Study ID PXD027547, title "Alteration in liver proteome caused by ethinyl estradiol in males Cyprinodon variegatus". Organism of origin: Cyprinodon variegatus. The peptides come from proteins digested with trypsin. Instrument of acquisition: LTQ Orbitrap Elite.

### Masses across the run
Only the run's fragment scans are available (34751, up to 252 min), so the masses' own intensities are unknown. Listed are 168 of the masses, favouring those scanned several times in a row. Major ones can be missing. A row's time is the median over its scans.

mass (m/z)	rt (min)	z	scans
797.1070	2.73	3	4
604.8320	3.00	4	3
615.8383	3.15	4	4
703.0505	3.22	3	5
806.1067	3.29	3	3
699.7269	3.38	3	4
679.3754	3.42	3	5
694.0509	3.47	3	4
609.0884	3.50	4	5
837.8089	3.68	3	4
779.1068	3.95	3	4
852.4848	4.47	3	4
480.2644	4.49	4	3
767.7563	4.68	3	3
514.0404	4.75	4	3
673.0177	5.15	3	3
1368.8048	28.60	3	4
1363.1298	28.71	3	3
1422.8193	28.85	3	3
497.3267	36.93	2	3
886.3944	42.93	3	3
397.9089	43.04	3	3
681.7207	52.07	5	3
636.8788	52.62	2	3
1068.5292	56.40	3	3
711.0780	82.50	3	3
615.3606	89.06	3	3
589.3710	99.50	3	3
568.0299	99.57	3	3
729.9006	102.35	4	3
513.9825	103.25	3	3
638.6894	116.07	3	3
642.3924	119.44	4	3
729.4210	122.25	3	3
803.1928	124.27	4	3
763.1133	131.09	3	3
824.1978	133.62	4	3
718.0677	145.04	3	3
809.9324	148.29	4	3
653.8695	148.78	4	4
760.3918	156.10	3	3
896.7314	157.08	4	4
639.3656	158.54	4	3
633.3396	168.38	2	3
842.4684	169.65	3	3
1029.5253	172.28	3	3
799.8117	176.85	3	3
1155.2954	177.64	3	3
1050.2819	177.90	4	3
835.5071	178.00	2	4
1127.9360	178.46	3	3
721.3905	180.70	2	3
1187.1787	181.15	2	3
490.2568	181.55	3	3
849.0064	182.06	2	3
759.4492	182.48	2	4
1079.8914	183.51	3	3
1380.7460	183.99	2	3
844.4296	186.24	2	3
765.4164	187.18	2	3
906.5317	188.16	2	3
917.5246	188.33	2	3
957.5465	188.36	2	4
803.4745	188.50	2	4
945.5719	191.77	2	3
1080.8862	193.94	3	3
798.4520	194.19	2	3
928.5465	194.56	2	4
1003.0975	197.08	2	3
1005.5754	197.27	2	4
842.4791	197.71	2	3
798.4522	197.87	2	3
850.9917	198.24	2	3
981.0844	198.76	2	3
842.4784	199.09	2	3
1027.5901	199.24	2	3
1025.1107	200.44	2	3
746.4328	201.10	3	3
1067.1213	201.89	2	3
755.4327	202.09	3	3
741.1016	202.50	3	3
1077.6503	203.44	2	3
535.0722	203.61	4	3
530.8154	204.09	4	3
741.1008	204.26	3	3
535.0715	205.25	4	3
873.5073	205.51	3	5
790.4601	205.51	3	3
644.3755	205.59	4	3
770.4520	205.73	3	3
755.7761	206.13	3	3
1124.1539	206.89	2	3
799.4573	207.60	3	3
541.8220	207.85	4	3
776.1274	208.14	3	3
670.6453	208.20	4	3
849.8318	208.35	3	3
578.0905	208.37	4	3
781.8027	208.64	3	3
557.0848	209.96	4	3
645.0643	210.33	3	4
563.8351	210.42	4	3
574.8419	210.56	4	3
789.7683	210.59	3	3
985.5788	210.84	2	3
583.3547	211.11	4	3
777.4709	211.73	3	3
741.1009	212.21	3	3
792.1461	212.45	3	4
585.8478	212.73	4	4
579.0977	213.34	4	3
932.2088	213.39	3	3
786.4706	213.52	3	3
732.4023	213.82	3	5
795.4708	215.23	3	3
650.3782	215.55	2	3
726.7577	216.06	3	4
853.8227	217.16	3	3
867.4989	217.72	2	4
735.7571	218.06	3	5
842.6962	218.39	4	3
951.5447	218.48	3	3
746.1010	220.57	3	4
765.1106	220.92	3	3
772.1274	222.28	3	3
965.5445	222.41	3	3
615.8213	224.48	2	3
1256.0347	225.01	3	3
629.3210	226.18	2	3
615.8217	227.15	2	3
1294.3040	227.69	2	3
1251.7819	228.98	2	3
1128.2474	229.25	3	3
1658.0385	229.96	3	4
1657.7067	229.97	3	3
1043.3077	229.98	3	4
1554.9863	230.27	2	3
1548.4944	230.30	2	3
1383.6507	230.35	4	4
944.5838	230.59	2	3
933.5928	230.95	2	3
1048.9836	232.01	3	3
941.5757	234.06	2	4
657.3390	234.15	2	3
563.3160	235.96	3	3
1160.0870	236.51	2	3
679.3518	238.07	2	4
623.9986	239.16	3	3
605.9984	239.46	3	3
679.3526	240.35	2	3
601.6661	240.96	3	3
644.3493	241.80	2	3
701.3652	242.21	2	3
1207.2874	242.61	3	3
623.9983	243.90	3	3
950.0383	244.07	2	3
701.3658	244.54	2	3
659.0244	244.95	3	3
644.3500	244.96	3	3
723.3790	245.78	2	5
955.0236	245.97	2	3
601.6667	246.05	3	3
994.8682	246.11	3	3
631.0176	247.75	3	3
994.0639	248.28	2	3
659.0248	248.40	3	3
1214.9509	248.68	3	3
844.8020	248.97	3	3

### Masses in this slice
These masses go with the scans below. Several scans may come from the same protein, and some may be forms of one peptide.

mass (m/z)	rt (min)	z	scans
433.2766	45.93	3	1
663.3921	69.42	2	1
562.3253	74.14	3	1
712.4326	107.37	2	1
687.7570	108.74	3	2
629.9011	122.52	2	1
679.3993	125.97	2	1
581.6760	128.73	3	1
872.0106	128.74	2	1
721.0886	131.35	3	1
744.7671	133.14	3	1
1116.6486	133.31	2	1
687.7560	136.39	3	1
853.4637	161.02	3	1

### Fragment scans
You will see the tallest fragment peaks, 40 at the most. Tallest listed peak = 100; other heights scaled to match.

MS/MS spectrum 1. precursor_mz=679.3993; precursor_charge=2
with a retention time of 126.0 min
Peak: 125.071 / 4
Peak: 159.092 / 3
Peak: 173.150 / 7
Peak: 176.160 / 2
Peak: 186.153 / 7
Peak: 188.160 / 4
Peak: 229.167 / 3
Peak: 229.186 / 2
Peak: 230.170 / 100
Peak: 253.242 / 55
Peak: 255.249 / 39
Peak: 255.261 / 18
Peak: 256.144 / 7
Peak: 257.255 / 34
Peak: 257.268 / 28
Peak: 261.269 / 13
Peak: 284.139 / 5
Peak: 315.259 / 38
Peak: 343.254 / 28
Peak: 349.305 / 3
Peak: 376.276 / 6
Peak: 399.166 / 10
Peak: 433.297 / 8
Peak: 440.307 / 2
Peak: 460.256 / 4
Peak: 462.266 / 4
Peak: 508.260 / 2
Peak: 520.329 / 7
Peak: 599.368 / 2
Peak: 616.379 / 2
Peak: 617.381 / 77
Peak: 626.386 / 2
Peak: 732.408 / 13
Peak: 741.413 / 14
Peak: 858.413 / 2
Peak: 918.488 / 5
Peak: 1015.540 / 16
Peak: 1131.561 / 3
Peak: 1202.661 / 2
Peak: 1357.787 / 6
Annotation: 376.276 [y1 +K[TMT6plex]]; 433.297 [y2 +G]; 520.329 [y3 +S]; 617.381 [y4 +P]; 732.408 [y5 +D]; 918.488 [y6 +W]; 1015.540 [y7 +P]; 343.254 [b1 +[TMT6plex]-L]; 440.307 [b2 +P]; 626.386 [b3 +W]; 741.413 [b4 +D]; 599.368 [y4-H2O]; 315.259 [a1]; 1357.787 [precursor]; 399.166 [PWD internal]; 159.092 [immonium W]; 230.170 [cleaved tag]
Rank 1: [TMT6plex]-LPWDPSGK[TMT6plex], probability 0.99

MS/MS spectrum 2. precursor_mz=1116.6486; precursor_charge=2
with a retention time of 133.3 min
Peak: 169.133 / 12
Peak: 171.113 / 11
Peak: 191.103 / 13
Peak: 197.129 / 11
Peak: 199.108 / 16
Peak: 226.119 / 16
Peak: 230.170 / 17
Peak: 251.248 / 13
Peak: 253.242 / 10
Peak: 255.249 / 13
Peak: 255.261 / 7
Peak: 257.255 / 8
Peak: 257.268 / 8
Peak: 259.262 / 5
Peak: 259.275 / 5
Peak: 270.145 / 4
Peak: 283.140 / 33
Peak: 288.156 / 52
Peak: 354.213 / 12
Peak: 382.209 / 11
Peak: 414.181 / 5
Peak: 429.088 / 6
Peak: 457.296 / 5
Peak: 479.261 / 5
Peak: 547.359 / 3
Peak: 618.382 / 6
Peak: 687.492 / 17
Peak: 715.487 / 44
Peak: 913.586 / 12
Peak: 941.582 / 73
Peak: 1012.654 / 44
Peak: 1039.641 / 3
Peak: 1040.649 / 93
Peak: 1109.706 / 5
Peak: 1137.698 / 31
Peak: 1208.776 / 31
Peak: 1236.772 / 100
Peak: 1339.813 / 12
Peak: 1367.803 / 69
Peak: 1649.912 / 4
Annotation: 191.103 [y2 +TA]; 288.156 [y3 +P]; 715.487 [b3 +[TMT6plex]-GAK[TMT6plex]]; 941.582 [b5 +PE]; 1040.649 [b6 +V]; 1137.698 [b7 +P]; 1236.772 [b8 +V]; 1367.803 [b9 +M]; 270.145 [y3-H2O]; 687.492 [a3]; 913.586 [a5]; 1012.654 [a6]; 1109.706 [a7]; 1208.776 [a8]; 1339.813 [a9]; 169.133 [VP-CO internal]; 171.113 [PT-CO internal]; 197.129 [VP internal]; 199.108 [PT internal]; 226.119 [PQ internal]; 283.140 [PQG internal]; 382.209 [PQGV internal]; 414.181 [MPQG internal]; 479.261 [PQGVP internal]; 230.170 [cleaved tag]
Rank 1: [TMT6plex]-GAK[TMT6plex]PEVPVMPQGVPVPTA, probability 0.90

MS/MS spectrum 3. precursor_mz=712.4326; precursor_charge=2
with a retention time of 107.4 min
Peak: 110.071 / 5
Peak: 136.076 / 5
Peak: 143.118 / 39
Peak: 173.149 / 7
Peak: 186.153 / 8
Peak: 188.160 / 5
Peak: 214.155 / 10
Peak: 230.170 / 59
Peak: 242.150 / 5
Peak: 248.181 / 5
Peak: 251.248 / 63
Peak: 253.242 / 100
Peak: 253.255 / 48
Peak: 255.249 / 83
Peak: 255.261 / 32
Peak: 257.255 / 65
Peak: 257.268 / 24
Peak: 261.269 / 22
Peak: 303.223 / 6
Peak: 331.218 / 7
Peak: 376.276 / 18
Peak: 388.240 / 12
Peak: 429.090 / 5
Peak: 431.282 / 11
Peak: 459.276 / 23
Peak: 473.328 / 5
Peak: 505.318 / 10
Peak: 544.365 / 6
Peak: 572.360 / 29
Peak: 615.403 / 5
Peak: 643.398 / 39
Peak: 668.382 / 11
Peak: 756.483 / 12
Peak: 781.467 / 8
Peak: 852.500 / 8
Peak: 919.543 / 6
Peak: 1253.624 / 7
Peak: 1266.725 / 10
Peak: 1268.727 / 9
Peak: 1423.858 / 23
Annotation: 376.276 [y1 +K[TMT6plex]]; 505.318 [y2 +E]; 668.382 [y3 +Y]; 781.467 [y4 +L]; 852.500 [y5 +A]; 331.218 [b1 +[TMT6plex]-T]; 388.240 [b2 +G]; 459.276 [b3 +A]; 572.360 [b4 +L]; 643.398 [b5 +A]; 756.483 [b6 +L]; 919.543 [b7 +Y]; 303.223 [a1]; 431.282 [a3]; 544.365 [a4]; 615.403 [a5]; 1423.858 [precursor]; 242.150 [GAL internal]; 136.076 [immonium Y]; 230.170 [cleaved tag]
Rank 1: [TMT6plex]-TGALALYEK[TMT6plex], probability 0.99

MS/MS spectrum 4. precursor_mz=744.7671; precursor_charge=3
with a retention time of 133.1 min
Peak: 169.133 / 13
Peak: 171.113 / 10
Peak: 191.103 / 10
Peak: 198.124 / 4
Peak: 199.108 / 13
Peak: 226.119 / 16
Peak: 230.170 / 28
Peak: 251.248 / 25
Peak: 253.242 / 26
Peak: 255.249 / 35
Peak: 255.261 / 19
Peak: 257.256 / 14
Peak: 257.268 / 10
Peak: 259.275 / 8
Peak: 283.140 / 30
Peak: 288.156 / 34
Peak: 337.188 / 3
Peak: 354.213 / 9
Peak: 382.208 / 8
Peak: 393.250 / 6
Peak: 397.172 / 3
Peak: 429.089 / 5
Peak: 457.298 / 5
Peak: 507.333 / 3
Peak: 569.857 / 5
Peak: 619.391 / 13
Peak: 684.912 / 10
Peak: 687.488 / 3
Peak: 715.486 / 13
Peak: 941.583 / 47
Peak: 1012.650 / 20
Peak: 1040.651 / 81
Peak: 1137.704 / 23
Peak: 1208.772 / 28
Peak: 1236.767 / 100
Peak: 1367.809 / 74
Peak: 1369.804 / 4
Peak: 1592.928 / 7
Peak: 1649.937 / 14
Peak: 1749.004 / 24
The same neutral mass as scan 2, at another charge and at about the same time. Shared peaks include scan 2's b3, b5, b6, b7, b8, b9, y2 and y3.
Annotation: 191.103 [y2 +TA]; 288.156 [y3 +P]; 715.486 [b3 +[TMT6plex]-GAK[TMT6plex]]; 941.583 [b5 +PE]; 1040.651 [b6 +V]; 1137.704 [b7 +P]; 1236.767 [b8 +V]; 1367.809 [b9 +M]; 1592.928 [b11 +PQ]; 1649.937 [b12 +G]; 1749.004 [b13 +V]; 687.488 [a3]; 1012.650 [a6]; 1208.772 [a8]; 171.113 [PT-CO internal]; 198.124 [PQ-CO internal]; 199.108 [PT internal]; 226.119 [PQ internal]; 283.140 [PQG internal]; 382.208 [PQGV internal]; 393.250 [VPVP internal]; 230.170 [cleaved tag]
Rank 1: [TMT6plex]-GAK[TMT6plex]PEVPVMPQGVPVPTA, probability 0.99

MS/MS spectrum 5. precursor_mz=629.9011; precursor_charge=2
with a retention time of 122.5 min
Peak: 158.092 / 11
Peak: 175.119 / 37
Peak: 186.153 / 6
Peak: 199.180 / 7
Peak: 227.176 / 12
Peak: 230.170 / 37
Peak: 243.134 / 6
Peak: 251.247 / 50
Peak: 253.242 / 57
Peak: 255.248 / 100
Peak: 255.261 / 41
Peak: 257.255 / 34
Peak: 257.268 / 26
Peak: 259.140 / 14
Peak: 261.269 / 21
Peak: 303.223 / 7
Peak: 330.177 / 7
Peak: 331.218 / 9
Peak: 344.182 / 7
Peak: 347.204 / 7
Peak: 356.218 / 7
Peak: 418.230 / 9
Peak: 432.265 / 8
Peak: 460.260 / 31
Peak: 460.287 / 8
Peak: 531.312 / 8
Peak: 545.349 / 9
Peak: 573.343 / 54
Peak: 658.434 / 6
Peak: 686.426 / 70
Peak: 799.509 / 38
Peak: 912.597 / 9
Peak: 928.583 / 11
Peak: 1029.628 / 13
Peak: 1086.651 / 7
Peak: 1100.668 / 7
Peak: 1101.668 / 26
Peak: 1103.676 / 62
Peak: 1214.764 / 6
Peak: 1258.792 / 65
Annotation: 175.119 [y1 +R]; 347.204 [y3 +AT]; 460.287 [y4 +L]; 928.583 [y8]; 331.218 [b1 +[TMT6plex]-T]; 460.260 [b2 +E]; 573.343 [b3 +I]; 686.426 [b4 +I]; 799.509 [b5 +I]; 912.597 [b6 +L]; 158.092 [y1-NH3]; 259.140 [y2-NH3]; 330.177 [y3-NH3]; 303.223 [a1]; 432.265 [a2]; 545.349 [a3]; 658.434 [a4]; 1258.792 [precursor]; 356.218 [EII internal]; 230.170 [cleaved tag]
Rank 1: [TMT6plex]-TEIIILATR, probability 0.99

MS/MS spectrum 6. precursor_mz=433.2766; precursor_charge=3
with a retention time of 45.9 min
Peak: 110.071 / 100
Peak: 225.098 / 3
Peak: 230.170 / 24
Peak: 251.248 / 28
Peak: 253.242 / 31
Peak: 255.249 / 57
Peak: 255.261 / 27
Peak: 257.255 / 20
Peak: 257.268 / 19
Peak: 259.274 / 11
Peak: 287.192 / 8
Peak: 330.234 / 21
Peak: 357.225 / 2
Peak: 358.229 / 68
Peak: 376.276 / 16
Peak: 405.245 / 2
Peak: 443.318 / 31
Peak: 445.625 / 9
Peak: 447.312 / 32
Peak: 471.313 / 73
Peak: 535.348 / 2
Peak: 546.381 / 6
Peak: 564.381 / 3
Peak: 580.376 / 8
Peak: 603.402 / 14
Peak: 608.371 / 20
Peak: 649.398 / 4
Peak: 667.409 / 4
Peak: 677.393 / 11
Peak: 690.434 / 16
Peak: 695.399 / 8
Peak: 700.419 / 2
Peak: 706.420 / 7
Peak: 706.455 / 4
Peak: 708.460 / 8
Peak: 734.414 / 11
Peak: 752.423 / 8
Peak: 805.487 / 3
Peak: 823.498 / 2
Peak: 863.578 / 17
Annotation: 376.276 [y1 +K[TMT6plex]]; 447.312 [y2 +A]; 546.381 [y3 +V]; 603.402 [y4 +G]; 690.434 [y5 +S]; 287.192 [b1 +[TMT6plex]-G]; 358.229 [b2 +A]; 471.313 [b3 +I]; 608.371 [b4 +H]; 695.399 [b5 +S]; 752.423 [b6 +G]; 405.245 [y6-H2O^2]; 677.393 [b5-H2O]; 734.414 [b6-H2O]; 330.234 [a2]; 443.318 [a3]; 580.376 [a4]; 667.409 [a5]; 649.398 [precursor^2]; 225.098 [HS internal]; 110.071 [immonium H]; 230.170 [cleaved tag]
Rank 1: [TMT6plex]-GAIHSGVAK[TMT6plex], probability 0.90

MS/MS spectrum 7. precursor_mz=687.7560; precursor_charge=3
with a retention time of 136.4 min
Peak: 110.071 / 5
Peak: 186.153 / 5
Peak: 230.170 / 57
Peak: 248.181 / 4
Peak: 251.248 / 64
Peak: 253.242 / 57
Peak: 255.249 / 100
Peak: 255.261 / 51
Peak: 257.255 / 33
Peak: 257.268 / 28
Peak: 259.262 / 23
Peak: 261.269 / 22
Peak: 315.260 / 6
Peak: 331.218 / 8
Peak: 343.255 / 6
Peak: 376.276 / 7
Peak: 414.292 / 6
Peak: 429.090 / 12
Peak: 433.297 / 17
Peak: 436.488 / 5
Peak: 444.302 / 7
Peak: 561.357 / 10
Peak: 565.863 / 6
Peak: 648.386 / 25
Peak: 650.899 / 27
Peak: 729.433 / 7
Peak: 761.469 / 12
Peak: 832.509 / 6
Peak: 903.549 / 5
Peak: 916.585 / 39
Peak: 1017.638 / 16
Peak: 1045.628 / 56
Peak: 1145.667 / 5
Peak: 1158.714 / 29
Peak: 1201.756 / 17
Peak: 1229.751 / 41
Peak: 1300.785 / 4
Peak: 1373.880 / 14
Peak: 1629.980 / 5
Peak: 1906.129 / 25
Annotation: 376.276 [y1 +K[TMT6plex]]; 433.297 [y2 +G]; 561.357 [y4 +GA]; 648.386 [y5 +S]; 761.469 [y6 +L]; 832.509 [y7 +A]; 903.549 [y8 +A]; 1145.667 [y10 +EI]; 331.218 [b1 +[TMT6plex]-T]; 444.302 [b2 +I]; 916.585 [b4 +K[TMT6plex]N[Deamidated]]; 1045.628 [b5 +E]; 1158.714 [b6 +I]; 1229.751 [b7 +A]; 1300.785 [b8 +A]; 650.899 [b8^2]; 1017.638 [a5]; 1201.756 [a7]; 230.170 [cleaved tag]
Rank 1: [TMT6plex]-TIK[TMT6plex]N[Deamidated]EIAALSGAGK[TMT6plex], probability 0.99

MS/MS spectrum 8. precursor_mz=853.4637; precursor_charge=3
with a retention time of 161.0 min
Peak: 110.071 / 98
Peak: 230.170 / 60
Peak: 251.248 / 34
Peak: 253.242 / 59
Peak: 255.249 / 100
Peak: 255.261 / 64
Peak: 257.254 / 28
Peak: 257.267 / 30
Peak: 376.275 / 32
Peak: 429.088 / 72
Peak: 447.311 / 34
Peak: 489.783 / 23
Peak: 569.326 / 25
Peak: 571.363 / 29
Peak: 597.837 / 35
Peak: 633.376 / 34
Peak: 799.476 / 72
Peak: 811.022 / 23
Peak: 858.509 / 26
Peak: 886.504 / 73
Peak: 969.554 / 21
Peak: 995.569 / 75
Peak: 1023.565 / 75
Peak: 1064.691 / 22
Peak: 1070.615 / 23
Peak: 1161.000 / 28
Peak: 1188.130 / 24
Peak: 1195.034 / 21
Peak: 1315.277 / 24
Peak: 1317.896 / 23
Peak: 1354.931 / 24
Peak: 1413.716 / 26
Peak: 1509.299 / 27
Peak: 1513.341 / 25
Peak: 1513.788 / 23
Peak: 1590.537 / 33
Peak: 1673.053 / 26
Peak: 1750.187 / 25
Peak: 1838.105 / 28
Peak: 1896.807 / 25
Annotation: 376.275 [y1 +K[TMT6plex]]; 447.311 [y2 +A]; 633.376 [y4 +AD]; 571.363 [b3 +[TMT6plex]-IVE]; 799.476 [b5 +ID]; 886.504 [b6 +S]; 1023.565 [b7 +H]; 858.509 [a6]; 995.569 [a7]; 110.071 [immonium H]; 230.170 [cleaved tag]
Rank 1: [TMT6plex]-IVEIDSHIGC[Carbamidomethyl]AMSGLIADAK[TMT6plex], probability 0.90

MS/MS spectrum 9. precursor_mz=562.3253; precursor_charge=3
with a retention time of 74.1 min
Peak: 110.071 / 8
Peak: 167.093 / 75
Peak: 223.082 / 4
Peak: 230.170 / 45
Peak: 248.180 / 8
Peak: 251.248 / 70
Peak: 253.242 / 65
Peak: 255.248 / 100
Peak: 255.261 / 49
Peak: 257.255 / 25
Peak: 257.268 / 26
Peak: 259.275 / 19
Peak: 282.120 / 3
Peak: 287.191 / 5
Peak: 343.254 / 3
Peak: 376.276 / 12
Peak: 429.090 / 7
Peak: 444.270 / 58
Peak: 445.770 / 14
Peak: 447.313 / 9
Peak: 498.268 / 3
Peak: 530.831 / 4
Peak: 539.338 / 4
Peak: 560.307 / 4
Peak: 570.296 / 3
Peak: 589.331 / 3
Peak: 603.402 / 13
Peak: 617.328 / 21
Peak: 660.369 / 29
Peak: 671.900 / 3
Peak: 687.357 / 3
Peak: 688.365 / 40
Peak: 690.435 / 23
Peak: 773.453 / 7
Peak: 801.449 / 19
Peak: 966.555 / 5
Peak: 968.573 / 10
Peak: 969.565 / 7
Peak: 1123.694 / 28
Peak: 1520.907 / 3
Compared with scan 6, the neutral mass is about 387.15 Da heavier. Recurring here: that scan's b1, y1, y2, y4 and y5.
Annotation: 376.276 [y1 +K[TMT6plex]]; 447.313 [y2 +A]; 603.402 [y4 +GV]; 690.435 [y5 +S]; 287.191 [b1 +[TMT6plex]-G]; 560.307 [b3 +LC[Carbamidomethyl]]; 617.328 [b4 +G]; 688.365 [b5 +A]; 801.449 [b6 +I]; 498.268 [b7^2 +H[Carbamidomethyl]]; 570.296 [b9^2 +SG]; 589.331 [a4]; 660.369 [a5]; 773.453 [a6]; 110.071 [immonium H]; 230.170 [cleaved tag]
Rank 1: [TMT6plex]-GLC[Carbamidomethyl]GAIH[Carbamidomethyl]SGVAK[TMT6plex], probability 0.90

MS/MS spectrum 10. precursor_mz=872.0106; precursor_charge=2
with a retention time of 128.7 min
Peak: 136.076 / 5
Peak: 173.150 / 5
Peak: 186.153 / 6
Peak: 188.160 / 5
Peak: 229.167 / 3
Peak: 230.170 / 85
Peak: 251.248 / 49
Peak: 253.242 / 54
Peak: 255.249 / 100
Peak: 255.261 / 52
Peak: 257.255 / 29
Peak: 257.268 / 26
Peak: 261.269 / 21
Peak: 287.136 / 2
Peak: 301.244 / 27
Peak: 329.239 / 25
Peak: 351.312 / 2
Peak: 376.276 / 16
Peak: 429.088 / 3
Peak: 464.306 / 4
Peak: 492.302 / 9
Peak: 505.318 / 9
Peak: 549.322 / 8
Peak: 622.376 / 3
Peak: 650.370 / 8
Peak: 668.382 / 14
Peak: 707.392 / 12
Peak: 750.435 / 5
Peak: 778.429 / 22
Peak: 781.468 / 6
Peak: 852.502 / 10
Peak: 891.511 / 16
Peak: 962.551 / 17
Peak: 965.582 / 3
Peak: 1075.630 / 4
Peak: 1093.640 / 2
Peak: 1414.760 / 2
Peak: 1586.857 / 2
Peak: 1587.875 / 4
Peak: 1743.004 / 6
Compared with scan 3, the neutral mass is about 319.16 Da heavier. Shared peaks include scan 3's y1, y2, y3, y4 and y5. Shifted by that mass: that scan's b1 to 650.370 (b4 here), b2 to 707.392 (b5 here), b3 to 778.429 (b6 here), b4 to 891.511 (b7 here), b5 to 962.551 (b8 here).
Annotation: 376.276 [y1 +K[TMT6plex]]; 505.318 [y2 +E]; 668.382 [y3 +Y]; 781.468 [y4 +L]; 852.502 [y5 +A]; 965.582 [y6 +L]; 1093.640 [y8 +GA]; 1414.760 [y11 +YGT]; 329.239 [b1 +[TMT6plex]-V]; 492.302 [b2 +Y]; 549.322 [b3 +G]; 650.370 [b4 +T]; 707.392 [b5 +G]; 778.429 [b6 +A]; 891.511 [b7 +L]; 962.551 [b8 +A]; 1075.630 [b9 +L]; 301.244 [a1]; 464.306 [a2]; 622.376 [a4]; 750.435 [a6]; 1743.004 [precursor]; 287.136 [GTGA internal]; 136.076 [immonium Y]; 230.170 [cleaved tag]
Rank 1: [TMT6plex]-VYGTGALALYEK[TMT6plex], probability 0.99

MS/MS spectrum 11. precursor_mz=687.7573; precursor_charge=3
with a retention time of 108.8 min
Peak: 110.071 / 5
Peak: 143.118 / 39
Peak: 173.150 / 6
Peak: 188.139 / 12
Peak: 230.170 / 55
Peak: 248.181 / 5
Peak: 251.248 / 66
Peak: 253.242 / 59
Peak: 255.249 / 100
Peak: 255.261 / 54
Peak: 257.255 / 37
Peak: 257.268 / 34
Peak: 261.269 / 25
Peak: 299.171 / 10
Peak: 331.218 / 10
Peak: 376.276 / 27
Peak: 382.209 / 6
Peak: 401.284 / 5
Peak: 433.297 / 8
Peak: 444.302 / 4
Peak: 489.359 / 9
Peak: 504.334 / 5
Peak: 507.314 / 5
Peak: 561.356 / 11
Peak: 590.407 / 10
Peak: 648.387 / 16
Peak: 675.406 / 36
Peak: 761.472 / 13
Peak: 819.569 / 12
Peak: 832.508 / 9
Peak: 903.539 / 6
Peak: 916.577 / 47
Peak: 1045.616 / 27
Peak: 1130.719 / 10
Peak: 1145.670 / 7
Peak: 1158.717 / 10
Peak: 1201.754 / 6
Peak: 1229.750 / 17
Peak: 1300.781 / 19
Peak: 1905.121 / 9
The same precursor as scan 7, but 28 min earlier. The peaks in common include scan 7's y1, y2, y4, y5, y6, y7, y8 and y10.
Annotation: 376.276 [y1 +K[TMT6plex]]; 433.297 [y2 +G]; 504.334 [y3 +A]; 561.356 [y4 +G]; 648.387 [y5 +S]; 761.472 [y6 +L]; 832.508 [y7 +A]; 903.539 [y8 +A]; 1145.670 [y10 +EI]; 331.218 [b1 +[TMT6plex]-T]; 444.302 [b2 +I]; 401.284 [b3^2 +K[TMT6plex]]; 1158.717 [b6 +N[Deamidated]EI]; 1229.750 [b7 +A]; 1300.781 [b8 +A]; 1130.719 [a6]; 1201.754 [a7]; 230.170 [cleaved tag]
Rank 1: [TMT6plex]-TIK[TMT6plex]N[Deamidated]EIAALSGAGK[TMT6plex], probability 0.99

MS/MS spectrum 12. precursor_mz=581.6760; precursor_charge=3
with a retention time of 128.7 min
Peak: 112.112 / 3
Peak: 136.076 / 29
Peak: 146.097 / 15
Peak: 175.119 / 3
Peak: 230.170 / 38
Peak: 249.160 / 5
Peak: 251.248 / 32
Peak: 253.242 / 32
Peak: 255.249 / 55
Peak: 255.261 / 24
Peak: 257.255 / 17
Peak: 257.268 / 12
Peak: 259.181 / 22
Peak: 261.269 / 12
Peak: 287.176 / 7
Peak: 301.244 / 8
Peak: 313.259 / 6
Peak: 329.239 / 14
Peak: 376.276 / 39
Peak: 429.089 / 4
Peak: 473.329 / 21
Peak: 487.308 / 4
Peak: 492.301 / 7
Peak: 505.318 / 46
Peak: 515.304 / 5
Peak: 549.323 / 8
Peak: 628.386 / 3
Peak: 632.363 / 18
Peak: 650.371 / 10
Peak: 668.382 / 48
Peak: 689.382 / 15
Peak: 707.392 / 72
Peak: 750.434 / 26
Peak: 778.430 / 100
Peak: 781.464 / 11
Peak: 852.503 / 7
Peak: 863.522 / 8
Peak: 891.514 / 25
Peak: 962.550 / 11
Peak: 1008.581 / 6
The same neutral mass as scan 10, in a different charge state and at about the same time. Shared peaks include scan 10's b6, b7, b8, y1, y2, y3, y4 and y5.
Annotation: 376.276 [y1 +K[TMT6plex]]; 505.318 [y2 +E]; 668.382 [y3 +Y]; 781.464 [y4 +L]; 852.503 [y5 +A]; 329.239 [b1 +[TMT6plex]-V]; 492.301 [b2 +Y]; 549.323 [b3 +G]; 650.371 [b4 +T]; 707.392 [b5 +G]; 778.430 [b6 +A]; 891.514 [b7 +L]; 962.550 [b8 +A]; 487.308 [y2-H2O]; 632.363 [b4-H2O]; 689.382 [b5-H2O]; 301.244 [a1]; 750.434 [a6]; 863.522 [a7]; 136.076 [immonium Y]; 230.170 [cleaved tag]
Rank 1: [TMT6plex]-VYGTGALALYEK[TMT6plex], probability 0.99

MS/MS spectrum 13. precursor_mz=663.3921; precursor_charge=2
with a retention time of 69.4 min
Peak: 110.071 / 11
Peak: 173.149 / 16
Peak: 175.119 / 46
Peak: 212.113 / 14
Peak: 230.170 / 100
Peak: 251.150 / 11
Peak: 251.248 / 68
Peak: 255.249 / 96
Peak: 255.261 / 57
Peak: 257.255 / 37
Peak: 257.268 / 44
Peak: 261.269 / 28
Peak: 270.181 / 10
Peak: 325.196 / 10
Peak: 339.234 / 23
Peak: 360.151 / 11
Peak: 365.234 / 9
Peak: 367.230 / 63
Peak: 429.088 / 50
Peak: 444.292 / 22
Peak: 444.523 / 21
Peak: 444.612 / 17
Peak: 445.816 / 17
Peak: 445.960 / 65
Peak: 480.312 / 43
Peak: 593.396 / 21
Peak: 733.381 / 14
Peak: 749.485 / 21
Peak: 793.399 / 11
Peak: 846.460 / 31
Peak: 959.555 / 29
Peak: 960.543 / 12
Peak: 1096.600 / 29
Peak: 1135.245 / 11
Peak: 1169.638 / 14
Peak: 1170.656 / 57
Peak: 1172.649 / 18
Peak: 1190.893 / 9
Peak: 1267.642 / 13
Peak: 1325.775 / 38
Annotation: 175.119 [y1 +R]; 733.381 [y7]; 846.460 [y8 +I]; 959.555 [y9 +L]; 367.230 [b1 +[TMT6plex]-H]; 480.312 [b2 +L]; 593.396 [b3 +I]; 749.485 [b5 +VG]; 360.151 [y3-NH3]; 339.234 [a1]; 1325.775 [precursor]; 270.181 [IVG internal]; 110.071 [immonium H]; 230.170 [cleaved tag]
Rank 1: [TMT6plex]-HLIVGVTSDR, probability 0.99

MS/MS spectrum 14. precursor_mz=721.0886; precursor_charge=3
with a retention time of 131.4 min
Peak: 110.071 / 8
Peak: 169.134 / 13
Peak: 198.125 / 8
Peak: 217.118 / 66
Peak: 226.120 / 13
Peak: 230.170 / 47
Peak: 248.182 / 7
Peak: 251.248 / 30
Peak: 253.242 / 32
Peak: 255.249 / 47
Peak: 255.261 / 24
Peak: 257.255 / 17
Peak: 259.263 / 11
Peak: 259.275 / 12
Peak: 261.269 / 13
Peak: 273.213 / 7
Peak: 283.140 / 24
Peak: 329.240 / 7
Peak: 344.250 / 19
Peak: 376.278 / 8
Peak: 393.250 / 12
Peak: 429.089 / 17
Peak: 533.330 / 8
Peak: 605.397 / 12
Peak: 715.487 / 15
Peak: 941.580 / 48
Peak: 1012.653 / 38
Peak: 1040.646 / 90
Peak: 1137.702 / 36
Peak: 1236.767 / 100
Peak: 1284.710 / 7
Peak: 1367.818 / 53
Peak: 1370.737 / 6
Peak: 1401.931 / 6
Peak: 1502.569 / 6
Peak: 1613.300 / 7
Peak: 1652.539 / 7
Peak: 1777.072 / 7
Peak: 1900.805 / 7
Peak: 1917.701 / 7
Compared with scan 4, this peptide measures about 71.04 Da lighter. Shared peaks include scan 4's b3, b5, b6, b7, b8 and b9. Moved by the same mass: that scan's y3 to 217.118 (y2 here).
Annotation: 217.118 [y2 +PT]; 715.487 [b3 +[TMT6plex]-GAK[TMT6plex]]; 941.580 [b5 +PE]; 1040.646 [b6 +V]; 1137.702 [b7 +P]; 1236.767 [b8 +V]; 1367.818 [b9 +M]; 1012.653 [a6]; 198.125 [PQ-CO internal]; 226.120 [PQ internal]; 283.140 [PQG internal]; 393.250 [VPVP internal]; 230.170 [cleaved tag]
Rank 1: [TMT6plex]-GAK[TMT6plex]PEVPVMPQGVPVPT, probability 0.90

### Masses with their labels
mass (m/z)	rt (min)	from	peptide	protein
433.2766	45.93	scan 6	[TMT6plex]-GAIHSGVAK[TMT6plex]	ATP synthase subunit gamma (A0A3Q2DDK9)
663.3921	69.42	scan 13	[TMT6plex]-HLIVGVTSDR	ATP synthase subunit gamma (A0A3Q2DDK9)
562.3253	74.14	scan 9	[TMT6plex]-GLC[Carbamidomethyl]GAIH[Carbamidomethyl]SGVAK[TMT6plex]	ATP synthase subunit gamma (A0A3Q2DDK9)
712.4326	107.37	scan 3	[TMT6plex]-TGALALYEK[TMT6plex]	ATP synthase subunit gamma (A0A3Q2DDK9)
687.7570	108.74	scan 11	[TMT6plex]-TIK[TMT6plex]N[Deamidated]EIAALSGAGK[TMT6plex]	ATP synthase subunit gamma (A0A3Q2DDK9)
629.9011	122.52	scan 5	[TMT6plex]-TEIIILATR	DNA-(apurinic or apyrimidinic site) lyase (A0A3Q2DY75)
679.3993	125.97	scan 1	[TMT6plex]-LPWDPSGK[TMT6plex]	DNA-(apurinic or apyrimidinic site) lyase (A0A3Q2DY75)
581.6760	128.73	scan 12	[TMT6plex]-VYGTGALALYEK[TMT6plex]	ATP synthase subunit gamma (A0A3Q2DDK9)
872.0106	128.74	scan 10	[TMT6plex]-VYGTGALALYEK[TMT6plex]	ATP synthase subunit gamma (A0A3Q2DDK9)
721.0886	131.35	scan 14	[TMT6plex]-GAK[TMT6plex]PEVPVMPQGVPVPT	DNA-(apurinic or apyrimidinic site) lyase (A0A3Q2DY75)
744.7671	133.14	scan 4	[TMT6plex]-GAK[TMT6plex]PEVPVMPQGVPVPTA	DNA-(apurinic or apyrimidinic site) lyase (A0A3Q2DY75)
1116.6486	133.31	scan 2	[TMT6plex]-GAK[TMT6plex]PEVPVMPQGVPVPTA	DNA-(apurinic or apyrimidinic site) lyase (A0A3Q2DY75)
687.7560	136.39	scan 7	[TMT6plex]-TIK[TMT6plex]N[Deamidated]EIAALSGAGK[TMT6plex]	ATP synthase subunit gamma (A0A3Q2DDK9)
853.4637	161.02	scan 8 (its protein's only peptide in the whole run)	[TMT6plex]-IVEIDSHIGC[Carbamidomethyl]AMSGLIADAK[TMT6plex]	Proteasome subunit alpha type (A0A3Q2GCS9) (rests on one peptide)

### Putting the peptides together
- Scans 1, 2, 4, 5 and 14: 4 peptides of DNA-(apurinic or apyrimidinic site) lyase (A0A3Q2DY75). These scans cover residues 46-54, 190-197 and 228-245 of its 245 residues.
- Scans 3, 6, 7, 9, 10, 11, 12 and 13: 6 peptides of ATP synthase subunit gamma (A0A3Q2DDK9). These scans cover residues 76-87 and 100-135 of its 307 residues.